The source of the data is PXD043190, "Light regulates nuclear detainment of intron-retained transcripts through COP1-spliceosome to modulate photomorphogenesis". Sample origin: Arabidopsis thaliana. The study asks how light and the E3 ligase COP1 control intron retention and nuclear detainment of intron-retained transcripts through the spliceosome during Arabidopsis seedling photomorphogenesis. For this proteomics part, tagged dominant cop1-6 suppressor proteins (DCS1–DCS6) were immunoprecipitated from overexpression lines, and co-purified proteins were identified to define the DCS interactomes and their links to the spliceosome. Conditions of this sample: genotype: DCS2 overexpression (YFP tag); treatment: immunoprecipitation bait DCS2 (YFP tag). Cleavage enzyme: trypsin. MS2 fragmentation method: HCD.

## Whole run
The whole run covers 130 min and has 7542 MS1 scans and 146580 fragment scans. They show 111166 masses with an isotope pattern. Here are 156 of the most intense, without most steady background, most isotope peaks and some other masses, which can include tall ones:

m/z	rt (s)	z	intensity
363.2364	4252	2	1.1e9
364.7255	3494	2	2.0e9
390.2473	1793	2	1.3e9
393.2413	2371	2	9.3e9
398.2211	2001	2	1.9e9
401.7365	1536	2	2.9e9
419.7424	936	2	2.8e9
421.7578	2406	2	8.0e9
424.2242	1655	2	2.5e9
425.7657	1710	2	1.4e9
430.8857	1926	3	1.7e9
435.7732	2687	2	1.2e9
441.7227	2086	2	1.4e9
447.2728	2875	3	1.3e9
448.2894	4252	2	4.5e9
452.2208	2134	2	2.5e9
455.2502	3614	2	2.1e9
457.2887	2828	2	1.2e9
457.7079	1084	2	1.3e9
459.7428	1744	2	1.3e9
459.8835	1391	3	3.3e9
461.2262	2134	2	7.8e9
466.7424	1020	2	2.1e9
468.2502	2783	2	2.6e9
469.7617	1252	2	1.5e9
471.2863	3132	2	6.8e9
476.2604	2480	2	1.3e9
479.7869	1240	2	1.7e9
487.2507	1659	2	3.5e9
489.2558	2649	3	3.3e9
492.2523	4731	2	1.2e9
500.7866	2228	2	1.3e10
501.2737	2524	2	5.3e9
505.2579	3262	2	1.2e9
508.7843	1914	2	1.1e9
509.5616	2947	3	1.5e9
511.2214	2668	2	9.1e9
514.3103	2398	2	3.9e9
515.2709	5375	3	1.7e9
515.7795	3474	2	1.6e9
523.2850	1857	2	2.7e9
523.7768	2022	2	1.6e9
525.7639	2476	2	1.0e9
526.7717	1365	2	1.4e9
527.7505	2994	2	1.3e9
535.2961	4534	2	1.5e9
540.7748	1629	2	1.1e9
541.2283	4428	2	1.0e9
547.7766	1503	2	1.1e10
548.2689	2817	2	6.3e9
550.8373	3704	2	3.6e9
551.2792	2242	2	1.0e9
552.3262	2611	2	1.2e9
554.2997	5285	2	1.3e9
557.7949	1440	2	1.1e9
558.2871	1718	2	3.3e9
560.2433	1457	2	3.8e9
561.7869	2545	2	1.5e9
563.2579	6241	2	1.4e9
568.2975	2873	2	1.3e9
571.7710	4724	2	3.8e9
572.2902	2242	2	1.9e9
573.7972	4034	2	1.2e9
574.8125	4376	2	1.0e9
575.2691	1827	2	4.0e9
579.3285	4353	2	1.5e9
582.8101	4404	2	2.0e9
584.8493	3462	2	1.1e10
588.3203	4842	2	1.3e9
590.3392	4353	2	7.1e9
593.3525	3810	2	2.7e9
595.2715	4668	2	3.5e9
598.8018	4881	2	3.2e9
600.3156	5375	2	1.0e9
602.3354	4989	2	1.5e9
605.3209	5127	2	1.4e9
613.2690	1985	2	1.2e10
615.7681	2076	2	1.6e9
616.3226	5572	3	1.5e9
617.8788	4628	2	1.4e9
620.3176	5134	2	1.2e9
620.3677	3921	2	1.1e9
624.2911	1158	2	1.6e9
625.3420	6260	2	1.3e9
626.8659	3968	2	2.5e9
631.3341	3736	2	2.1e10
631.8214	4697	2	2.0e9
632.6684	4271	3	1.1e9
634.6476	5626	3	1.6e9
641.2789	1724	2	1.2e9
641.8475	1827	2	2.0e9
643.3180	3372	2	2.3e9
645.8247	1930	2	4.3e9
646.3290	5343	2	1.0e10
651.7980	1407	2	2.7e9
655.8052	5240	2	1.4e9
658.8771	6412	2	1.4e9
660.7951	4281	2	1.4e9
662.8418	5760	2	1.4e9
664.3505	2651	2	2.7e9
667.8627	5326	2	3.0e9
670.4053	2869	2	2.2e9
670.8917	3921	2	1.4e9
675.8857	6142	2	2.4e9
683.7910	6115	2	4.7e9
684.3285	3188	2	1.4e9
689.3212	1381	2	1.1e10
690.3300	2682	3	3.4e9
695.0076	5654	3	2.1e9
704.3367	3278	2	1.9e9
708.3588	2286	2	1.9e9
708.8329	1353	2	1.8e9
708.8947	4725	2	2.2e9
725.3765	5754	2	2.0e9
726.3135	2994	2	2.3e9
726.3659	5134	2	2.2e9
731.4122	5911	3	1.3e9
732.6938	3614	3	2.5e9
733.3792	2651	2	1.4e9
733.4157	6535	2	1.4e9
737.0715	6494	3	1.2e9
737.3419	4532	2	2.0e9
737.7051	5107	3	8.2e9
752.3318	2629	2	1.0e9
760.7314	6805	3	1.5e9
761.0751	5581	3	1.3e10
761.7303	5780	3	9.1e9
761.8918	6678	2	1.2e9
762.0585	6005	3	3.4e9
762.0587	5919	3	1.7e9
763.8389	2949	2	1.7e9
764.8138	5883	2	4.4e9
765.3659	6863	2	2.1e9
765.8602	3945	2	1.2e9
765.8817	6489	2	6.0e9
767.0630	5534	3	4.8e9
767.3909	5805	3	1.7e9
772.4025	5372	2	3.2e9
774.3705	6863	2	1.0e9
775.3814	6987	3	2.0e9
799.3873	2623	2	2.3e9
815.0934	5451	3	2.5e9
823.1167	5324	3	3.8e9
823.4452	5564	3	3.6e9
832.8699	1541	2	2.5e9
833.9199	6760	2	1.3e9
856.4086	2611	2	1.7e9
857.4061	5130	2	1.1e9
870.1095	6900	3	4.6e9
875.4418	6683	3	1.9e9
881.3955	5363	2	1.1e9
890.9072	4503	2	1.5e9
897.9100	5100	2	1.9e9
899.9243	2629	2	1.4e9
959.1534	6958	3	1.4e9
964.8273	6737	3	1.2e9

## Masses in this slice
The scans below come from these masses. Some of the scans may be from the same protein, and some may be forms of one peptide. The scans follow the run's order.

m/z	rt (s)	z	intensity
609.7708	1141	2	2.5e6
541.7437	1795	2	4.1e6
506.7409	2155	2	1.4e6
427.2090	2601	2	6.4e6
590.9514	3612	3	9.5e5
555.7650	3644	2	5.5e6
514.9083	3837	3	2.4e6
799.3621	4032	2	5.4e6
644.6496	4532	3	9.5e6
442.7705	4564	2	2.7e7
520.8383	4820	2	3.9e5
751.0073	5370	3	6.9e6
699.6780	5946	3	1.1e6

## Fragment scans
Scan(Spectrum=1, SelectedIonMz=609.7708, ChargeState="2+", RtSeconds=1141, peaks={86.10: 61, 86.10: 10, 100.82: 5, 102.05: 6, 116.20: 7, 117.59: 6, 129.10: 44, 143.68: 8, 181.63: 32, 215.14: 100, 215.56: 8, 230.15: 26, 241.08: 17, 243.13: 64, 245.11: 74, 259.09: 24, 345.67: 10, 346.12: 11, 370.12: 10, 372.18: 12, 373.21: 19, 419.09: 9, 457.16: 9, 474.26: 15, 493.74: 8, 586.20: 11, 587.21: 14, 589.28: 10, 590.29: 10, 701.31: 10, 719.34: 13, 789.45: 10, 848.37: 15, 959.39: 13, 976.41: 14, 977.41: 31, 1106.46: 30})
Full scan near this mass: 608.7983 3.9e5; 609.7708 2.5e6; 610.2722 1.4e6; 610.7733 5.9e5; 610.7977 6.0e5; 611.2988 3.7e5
Peaks accounted for: 215.14 a2 | 245.11 y2 | 243.13 b2 | 86.10 immonium L/I | 230.15 internal TK | 259.09 internal EE | 373.21 y3 | 241.08 internal EE-18 | 474.26 y4 | 976.41 y8 | 372.18 b3 | 346.12 internal EDT | 589.28 y5 | 102.05 immonium E
First choice: IEEEEDTKPE
Match probability: 99%
Alternative assignments: none close
Source protein: Proliferating cell nuclear antigen 2 (PCNA2, Q9ZW35)

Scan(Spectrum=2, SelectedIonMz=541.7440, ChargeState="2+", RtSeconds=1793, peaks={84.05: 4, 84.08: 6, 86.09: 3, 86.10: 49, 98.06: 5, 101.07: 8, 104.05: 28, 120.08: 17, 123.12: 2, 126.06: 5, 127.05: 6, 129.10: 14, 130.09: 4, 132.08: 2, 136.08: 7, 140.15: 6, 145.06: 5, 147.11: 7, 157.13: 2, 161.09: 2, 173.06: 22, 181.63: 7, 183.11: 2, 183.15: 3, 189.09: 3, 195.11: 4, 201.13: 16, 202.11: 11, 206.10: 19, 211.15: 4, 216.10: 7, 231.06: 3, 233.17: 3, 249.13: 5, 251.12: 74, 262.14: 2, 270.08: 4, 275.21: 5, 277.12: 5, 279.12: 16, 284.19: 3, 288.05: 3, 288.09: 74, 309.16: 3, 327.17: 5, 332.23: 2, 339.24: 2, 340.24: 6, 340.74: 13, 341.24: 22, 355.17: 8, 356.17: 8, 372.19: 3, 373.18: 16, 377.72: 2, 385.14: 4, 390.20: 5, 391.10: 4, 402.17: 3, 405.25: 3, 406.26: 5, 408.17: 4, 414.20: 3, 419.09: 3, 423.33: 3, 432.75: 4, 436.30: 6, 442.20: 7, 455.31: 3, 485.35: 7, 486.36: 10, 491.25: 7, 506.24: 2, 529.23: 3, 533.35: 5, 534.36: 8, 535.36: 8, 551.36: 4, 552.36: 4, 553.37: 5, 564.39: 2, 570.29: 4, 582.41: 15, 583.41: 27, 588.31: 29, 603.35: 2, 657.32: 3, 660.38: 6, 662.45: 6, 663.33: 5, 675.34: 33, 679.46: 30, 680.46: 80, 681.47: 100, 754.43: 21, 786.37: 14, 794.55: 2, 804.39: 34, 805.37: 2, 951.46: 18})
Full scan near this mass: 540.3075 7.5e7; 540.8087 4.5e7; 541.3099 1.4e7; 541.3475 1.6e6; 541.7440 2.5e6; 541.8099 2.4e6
Peaks accounted for: 251.12 a2 | 804.39 y7 | 675.34 y6 | 588.31 y5 | 104.05 immonium M | 951.46 y8 | 120.08 immonium F | 279.12 b2 | 373.18 y3-17 | 786.37 y7-18 | 129.10 y1-18 | 101.07 immonium Q | 442.20 internal PTQD | 147.11 y1 | 491.25 y4 | 84.08 immonium K-17 | 390.20 y3 | 327.17 internal PTQ | 408.17 b3 | 130.09 y1-17 | 570.29 y5-18 | 84.05 immonium E-18 | 309.16 internal PTQ-18 | 414.20 internal SPTQ | 657.32 y6-18 | 372.19 y3-18 | 262.14 y2
First choice: MFESPTQDK
Match probability: 99%
Alternative assignments: none close
Source protein: Proliferating cell nuclear antigen 2 (PCNA2, Q9ZW35) (or a close relative)

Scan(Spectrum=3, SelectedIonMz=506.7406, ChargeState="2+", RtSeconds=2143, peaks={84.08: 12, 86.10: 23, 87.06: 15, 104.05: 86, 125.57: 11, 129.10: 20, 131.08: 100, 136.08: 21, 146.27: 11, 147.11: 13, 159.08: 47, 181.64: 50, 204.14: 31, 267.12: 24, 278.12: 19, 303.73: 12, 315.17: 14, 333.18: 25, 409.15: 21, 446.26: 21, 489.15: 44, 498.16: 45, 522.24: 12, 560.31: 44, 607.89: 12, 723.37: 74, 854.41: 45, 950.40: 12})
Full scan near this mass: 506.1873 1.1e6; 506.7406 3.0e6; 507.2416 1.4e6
Peaks accounted for: 131.08 a2 | 104.05 immonium M | 723.37 y6 | 159.08 b2 | 854.41 y7 | 560.31 y5 | 204.14 y2 | 333.18 y3 | 86.10 immonium L/I | 446.26 y4 | 136.08 immonium Y | 409.15 internal MYN | 129.10 y1-18 | 278.12 internal YN | 87.06 immonium N | 315.17 y3-18 | 147.11 y1 | 522.24 internal MYNL | 84.08 immonium K-17
First choice: SAMYNLEGK
Match probability: 99%
Alternative assignments: none close
Source protein: Lung seven transmembrane receptor family protein (AN1_LOCUS24389, A0A654G766)

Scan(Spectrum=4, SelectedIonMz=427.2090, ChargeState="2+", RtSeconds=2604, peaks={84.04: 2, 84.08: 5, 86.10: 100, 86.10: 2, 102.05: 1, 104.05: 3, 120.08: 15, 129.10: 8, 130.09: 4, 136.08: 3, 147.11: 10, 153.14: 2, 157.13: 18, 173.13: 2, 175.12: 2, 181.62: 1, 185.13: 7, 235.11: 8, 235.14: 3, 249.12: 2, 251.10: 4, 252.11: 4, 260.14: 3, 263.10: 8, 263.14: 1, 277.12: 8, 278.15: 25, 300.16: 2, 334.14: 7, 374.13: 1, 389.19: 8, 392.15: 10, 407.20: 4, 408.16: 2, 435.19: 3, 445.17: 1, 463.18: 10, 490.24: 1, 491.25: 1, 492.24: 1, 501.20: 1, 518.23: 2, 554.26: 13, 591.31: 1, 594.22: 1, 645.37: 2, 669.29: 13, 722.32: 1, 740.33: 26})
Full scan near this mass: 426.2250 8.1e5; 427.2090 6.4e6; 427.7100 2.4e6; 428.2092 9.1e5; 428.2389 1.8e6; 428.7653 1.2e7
Peaks accounted for: 86.10 immonium L/I | 740.33 y6 | 278.15 y2 | 157.13 a2 | 120.08 immonium F | 669.29 y5 | 554.26 y4 | 463.18 internal ADFE | 392.15 internal DFE | 147.11 y1 | 389.19 y3-18 | 235.11 internal DF-28 | 263.10 internal DF | 277.12 internal FE | 129.10 y1-18 | 334.14 internal ADF | 185.13 b2 | 84.08 immonium K-17 | 407.20 y3 | 130.09 y1-17 | 104.05 immonium M | 260.14 y2-18 | 249.12 internal FE-28 | 300.16 b3 | 408.16 internal FEM | 84.04 immonium E-18 | 102.05 immonium E | 374.13 internal DFE-18 | 722.32 y6-18
First choice: IADFEMK
Match probability: 99%
Alternative assignments: none close
Source protein: Proliferating cell nuclear antigen 2 (PCNA2, Q9ZW35) (or a close relative)

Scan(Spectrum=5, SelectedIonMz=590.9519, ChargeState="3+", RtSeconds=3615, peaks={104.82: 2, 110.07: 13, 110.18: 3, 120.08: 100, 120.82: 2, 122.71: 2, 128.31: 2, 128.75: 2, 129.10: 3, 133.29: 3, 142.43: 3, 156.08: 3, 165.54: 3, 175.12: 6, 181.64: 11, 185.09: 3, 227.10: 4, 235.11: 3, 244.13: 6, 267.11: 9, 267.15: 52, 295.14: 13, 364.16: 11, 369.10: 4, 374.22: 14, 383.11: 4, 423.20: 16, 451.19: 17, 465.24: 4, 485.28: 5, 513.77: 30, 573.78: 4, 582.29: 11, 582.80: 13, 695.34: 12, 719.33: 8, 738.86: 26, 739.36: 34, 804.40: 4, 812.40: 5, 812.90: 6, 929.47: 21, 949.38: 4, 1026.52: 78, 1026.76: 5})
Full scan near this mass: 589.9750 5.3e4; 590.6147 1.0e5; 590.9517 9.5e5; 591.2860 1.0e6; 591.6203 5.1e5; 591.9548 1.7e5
Peaks accounted for: 120.08 immonium F | 1026.52 y9 | 267.15 a2 | 739.36 y13(2+) iso1 | 513.77 y9(2+) | 738.86 y13(2+) | 929.47 y8 | 451.19 internal SPEH | 374.22 y3 | 295.14 b2 | 110.07 immonium H | 582.80 y10(2+) iso1 | 695.34 y12(2+) | 582.29 y10(2+) | 364.16 b3-18 | 267.11 internal EH | 719.33 y6 | 175.12 y1 | 573.78 y10-17(2+) | 465.24 y8(2+) | 185.09 internal SP
First choice: FFSPEHPPLTEDAQR
Match probability: 99%
Alternative assignments: none close
Source protein: ATP-dependent Clp protease ATP-binding subunit CLPT2, chloroplastic (CLPT2, Q8GW78)

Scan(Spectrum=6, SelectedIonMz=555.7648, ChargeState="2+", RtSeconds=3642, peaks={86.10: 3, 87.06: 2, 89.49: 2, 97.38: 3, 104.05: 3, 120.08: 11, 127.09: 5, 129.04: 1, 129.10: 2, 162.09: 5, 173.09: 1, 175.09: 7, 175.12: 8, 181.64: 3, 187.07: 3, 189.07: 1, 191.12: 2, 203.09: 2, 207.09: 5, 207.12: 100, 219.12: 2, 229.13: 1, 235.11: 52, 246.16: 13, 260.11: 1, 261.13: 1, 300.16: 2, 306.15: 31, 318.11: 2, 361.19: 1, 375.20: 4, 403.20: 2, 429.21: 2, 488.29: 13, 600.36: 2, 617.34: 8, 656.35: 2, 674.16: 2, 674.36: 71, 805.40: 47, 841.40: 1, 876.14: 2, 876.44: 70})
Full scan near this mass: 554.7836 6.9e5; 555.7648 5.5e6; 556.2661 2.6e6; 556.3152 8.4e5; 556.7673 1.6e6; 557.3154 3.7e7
Peaks accounted for: 207.12 a2 | 674.36 y6 | 876.44 y8 | 235.11 b2 | 805.40 y7 | 306.15 b3 | 246.16 y2 | 488.29 y4 | 120.08 immonium F | 617.34 y5 | 175.12 y1 | 175.09 internal AM-28 | 375.20 y3 | 86.10 immonium L/I | 104.05 immonium M | 187.07 internal GE | 403.20 y7(2+) | 203.09 internal AM | 219.12 internal FA | 191.12 internal FA-28 | 300.16 internal GEL | 429.21 internal GELE | 656.35 y6-18 | 229.13 y2-17 | 260.11 internal AMG
First choice: SFAMGELEAR
Match probability: 99%
Alternative assignments: none close
Source protein: ATP-dependent Clp protease ATP-binding subunit CLPT2, chloroplastic (CLPT2, Q8GW78)

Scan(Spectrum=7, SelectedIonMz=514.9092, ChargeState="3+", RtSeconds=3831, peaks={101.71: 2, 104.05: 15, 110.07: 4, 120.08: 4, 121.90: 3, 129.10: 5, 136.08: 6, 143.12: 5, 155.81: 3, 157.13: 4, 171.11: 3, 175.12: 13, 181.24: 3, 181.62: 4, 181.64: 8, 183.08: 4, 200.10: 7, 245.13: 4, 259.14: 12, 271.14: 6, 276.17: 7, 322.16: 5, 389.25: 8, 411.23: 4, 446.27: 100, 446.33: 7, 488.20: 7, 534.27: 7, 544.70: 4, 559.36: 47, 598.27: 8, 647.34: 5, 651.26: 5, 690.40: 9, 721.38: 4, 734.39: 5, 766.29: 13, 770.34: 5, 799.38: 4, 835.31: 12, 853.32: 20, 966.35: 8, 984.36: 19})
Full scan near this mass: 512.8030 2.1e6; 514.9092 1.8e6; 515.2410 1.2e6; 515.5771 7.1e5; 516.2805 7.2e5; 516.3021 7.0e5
Peaks accounted for: 446.27 y4 | 559.36 y5 | 853.32 b7 | 984.36 b8 | 104.05 immonium M | 766.29 b6 | 175.12 y1 | 259.14 y2-17 | 835.31 b7-18 | 690.40 y6 | 389.25 y3 | 966.35 b8-18 | 488.20 b4 | 276.17 y2 | 136.08 immonium Y | 143.12 internal LG-28 | 651.26 b5 | 245.13 internal ML | 171.11 internal LG
First choice: KDEDYDSMLGITR
Match probability: 99%
Alternative assignments: none close
Source protein: Gamma carbonic anhydrase 2, mitochondrial (GAMMACA2, Q9C6B3)

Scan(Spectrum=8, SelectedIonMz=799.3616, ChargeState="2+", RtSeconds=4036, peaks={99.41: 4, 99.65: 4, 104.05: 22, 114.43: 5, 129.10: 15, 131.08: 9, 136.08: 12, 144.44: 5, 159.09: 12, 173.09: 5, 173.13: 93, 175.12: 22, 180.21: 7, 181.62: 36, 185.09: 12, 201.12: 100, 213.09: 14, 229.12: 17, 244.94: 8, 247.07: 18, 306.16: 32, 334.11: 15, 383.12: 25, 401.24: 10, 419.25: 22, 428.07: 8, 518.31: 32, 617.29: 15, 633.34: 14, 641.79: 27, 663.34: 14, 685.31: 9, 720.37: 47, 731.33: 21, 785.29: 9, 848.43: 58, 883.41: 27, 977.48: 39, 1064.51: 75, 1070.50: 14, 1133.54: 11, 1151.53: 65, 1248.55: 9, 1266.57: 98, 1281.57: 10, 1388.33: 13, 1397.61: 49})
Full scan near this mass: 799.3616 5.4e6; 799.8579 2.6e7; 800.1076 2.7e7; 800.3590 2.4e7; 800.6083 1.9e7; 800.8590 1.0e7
Peaks accounted for: 201.12 b2 | 1266.57 y11 | 173.13 a2 | 1064.51 y9 | 1151.53 y10 | 848.43 y7 | 1397.61 y12 | 720.37 y6 | 977.48 y8 | 518.31 y4 | 306.16 y2 | 104.05 immonium M | 419.25 y3 | 175.12 y1 | 247.07 internal MD | 334.11 internal MDS | 633.34 y5 | 1133.54 y10-18 | 1248.55 y11-18
First choice: SLMDSSEQSDVIMR
Match probability: 99%
Alternative assignments: none close
Source protein: ATP-dependent zinc metalloprotease FTSH 8, chloroplastic (FTSH8, Q8W585)

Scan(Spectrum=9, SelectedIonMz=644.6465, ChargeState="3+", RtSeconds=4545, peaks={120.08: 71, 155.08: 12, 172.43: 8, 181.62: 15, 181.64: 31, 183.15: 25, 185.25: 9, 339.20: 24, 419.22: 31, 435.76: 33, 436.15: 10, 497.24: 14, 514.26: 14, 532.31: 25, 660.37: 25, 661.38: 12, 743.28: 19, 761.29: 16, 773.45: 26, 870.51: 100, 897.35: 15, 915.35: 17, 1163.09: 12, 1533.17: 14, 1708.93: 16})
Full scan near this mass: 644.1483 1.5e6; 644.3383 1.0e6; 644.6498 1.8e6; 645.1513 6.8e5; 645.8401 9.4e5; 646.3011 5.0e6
Peaks accounted for: 870.51 y8 | 120.08 immonium F | 435.76 y8(2+) | 419.22 y4 | 773.45 y7 | 532.31 y5 | 660.37 y6 | 339.20 internal PLQ | 743.28 b10-18 | 915.35 b12 | 761.29 b10 | 897.35 b12-18 | 155.08 internal GP | 436.15 b5
First choice: SSGGM[Oxidation]GGPGGPGFPLQIGQSK
Match probability: 90%
Alternative assignments: none close
Source protein: ATP-dependent zinc metalloprotease FTSH 8, chloroplastic (FTSH8, Q8W585)

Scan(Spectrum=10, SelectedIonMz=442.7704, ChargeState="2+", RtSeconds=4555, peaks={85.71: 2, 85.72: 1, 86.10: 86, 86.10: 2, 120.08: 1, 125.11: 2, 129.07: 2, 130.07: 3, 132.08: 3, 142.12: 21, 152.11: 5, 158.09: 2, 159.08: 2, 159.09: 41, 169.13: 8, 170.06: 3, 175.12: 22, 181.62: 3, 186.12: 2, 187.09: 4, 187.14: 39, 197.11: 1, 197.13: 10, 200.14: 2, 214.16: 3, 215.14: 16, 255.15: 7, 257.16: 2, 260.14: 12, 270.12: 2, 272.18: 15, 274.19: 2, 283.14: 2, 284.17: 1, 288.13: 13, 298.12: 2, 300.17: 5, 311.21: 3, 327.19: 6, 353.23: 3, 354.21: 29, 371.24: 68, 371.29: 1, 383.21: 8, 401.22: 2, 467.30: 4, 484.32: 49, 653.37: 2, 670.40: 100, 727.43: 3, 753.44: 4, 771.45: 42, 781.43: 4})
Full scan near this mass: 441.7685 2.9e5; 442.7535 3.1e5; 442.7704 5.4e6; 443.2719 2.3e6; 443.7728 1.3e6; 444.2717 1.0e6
Peaks accounted for: 86.10 immonium L/I | 371.24 y3 | 484.32 y4 | 771.45 y6 | 159.09 immonium W | 187.14 internal TL-28 | 354.21 y3-17 | 175.12 y1 | 215.14 internal TL | 272.18 y2 | 288.13 internal WT | 260.14 internal WT-28 | 197.13 internal VP | 169.13 internal VP-28 | 383.21 b3-18 | 255.15 y2-17 | 300.17 b2 | 753.44 y6-18 | 467.30 y4-17 | 353.23 y3-18 | 270.12 internal WT-18 | 158.09 y1-17 | 401.22 b3
First choice: LWTLVPR
Match probability: 99%
Alternative assignments: none close
Source protein: F-box/FBD/LRR-repeat protein At5g56420 (At5g56420, Q9FM89)

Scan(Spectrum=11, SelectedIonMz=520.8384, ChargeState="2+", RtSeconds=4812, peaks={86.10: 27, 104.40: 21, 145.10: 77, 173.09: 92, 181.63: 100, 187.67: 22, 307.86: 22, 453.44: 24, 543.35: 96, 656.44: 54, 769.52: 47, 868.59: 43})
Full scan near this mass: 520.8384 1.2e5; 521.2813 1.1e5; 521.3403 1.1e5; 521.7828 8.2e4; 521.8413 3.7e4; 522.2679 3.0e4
Peaks accounted for: 543.35 y5 | 173.09 b2 | 145.10 a2 | 656.44 y6 | 769.52 y7 | 868.59 y8 | 86.10 immonium L/I
First choice: TAVLLPVISK
Match probability: 90%
Alternative assignments: none close
Source protein: Phosphatidylinositol:ceramide inositolphosphotransferase 2 (IPCS2, Q9SH93)

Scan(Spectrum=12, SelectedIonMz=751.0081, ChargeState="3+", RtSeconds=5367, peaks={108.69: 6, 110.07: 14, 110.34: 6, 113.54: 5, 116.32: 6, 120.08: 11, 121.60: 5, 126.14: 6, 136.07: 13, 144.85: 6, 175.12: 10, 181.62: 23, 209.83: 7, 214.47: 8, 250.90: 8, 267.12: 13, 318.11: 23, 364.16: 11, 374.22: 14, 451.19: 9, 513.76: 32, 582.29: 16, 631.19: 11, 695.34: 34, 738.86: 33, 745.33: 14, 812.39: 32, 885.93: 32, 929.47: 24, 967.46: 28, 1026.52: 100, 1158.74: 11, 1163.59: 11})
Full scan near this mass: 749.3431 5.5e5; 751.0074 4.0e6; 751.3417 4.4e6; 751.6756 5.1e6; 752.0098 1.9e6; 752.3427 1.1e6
Compared with scan 5, the neutral mass is about 480.17 Da heavier. The peaks in common include that scan's y1, y3, y8, y9, y9(2+), y10(2+), y12(2+) and y13(2+).
Peaks accounted for: 1026.52 y9 | 695.34 y12(2+) | 738.86 y13(2+) | 885.93 y15(2+) | 513.76 y9(2+) | 812.39 y14(2+) | 967.46 y16(2+) | 929.47 y8 | 318.11 b3 | 582.29 y10(2+) | 374.22 y3 | 745.33 prec-17(3+) | 110.07 immonium H | 136.07 immonium Y | 1163.59 y10 | 120.08 immonium F | 364.16 internal PEH | 175.12 y1 | 451.19 internal SPEH
First choice: ADMYFFSPEHPPLTEDAQR
Match probability: 99%
Alternative assignments: none close
Source protein: ATP-dependent Clp protease ATP-binding subunit CLPT2, chloroplastic (CLPT2, Q8GW78)

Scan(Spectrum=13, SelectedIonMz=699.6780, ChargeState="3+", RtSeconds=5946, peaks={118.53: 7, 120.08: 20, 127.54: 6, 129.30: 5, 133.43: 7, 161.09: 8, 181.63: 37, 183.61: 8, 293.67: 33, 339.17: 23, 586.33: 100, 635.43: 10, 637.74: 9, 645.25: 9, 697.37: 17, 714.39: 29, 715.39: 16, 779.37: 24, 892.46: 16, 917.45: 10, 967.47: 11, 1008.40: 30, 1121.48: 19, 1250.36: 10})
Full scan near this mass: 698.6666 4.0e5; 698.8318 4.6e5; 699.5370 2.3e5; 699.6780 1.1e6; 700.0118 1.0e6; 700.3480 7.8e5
Peaks accounted for: none
First choice: unknown

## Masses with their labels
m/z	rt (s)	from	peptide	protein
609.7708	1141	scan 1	IEEEEDTKPE	PCNA2
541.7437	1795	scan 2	MFESPTQDK	PCNA2 (or a close relative)
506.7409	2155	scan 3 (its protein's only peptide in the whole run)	SAMYNLEGK	Lung seven transmembrane receptor family protein (A0A654G766) (rests on one peptide)
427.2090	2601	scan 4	IADFEMK	PCNA2 (or a close relative)
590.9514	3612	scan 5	FFSPEHPPLTEDAQR	CLPT2
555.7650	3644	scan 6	SFAMGELEAR	CLPT2
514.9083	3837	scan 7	KDEDYDSMLGITR	GAMMACA2
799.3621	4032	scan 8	SLMDSSEQSDVIMR	FTSH8
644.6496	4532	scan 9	SSGGM[Oxidation]GGPGGPGFPLQIGQSK	FTSH8
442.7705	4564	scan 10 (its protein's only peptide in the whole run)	LWTLVPR	At5g56420 (rests on one peptide)
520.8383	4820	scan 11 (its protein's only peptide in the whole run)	TAVLLPVISK	IPCS2 (rests on one peptide)
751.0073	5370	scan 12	ADMYFFSPEHPPLTEDAQR	CLPT2
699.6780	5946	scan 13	unknown	-

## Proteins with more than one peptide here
- Scans 1, 2 and 4: 3 peptides of Proliferating cell nuclear antigen 2 (PCNA2, Q9ZW35). These scans cover residues 102-117 and 255-264 of its 264 residues. 2 of the peptides could also come from a close relative.
- Scans 5, 6 and 12: 3 peptides of ATP-dependent Clp protease ATP-binding subunit CLPT2, chloroplastic (CLPT2, Q8GW78). These scans cover residues 101-110 and 159-177 of its 241 residues.
- Scans 8 and 9: 2 peptides of ATP-dependent zinc metalloprotease FTSH 8, chloroplastic (FTSH8, Q8W585). These scans cover residues 186-206 and 583-596 of its 685 residues.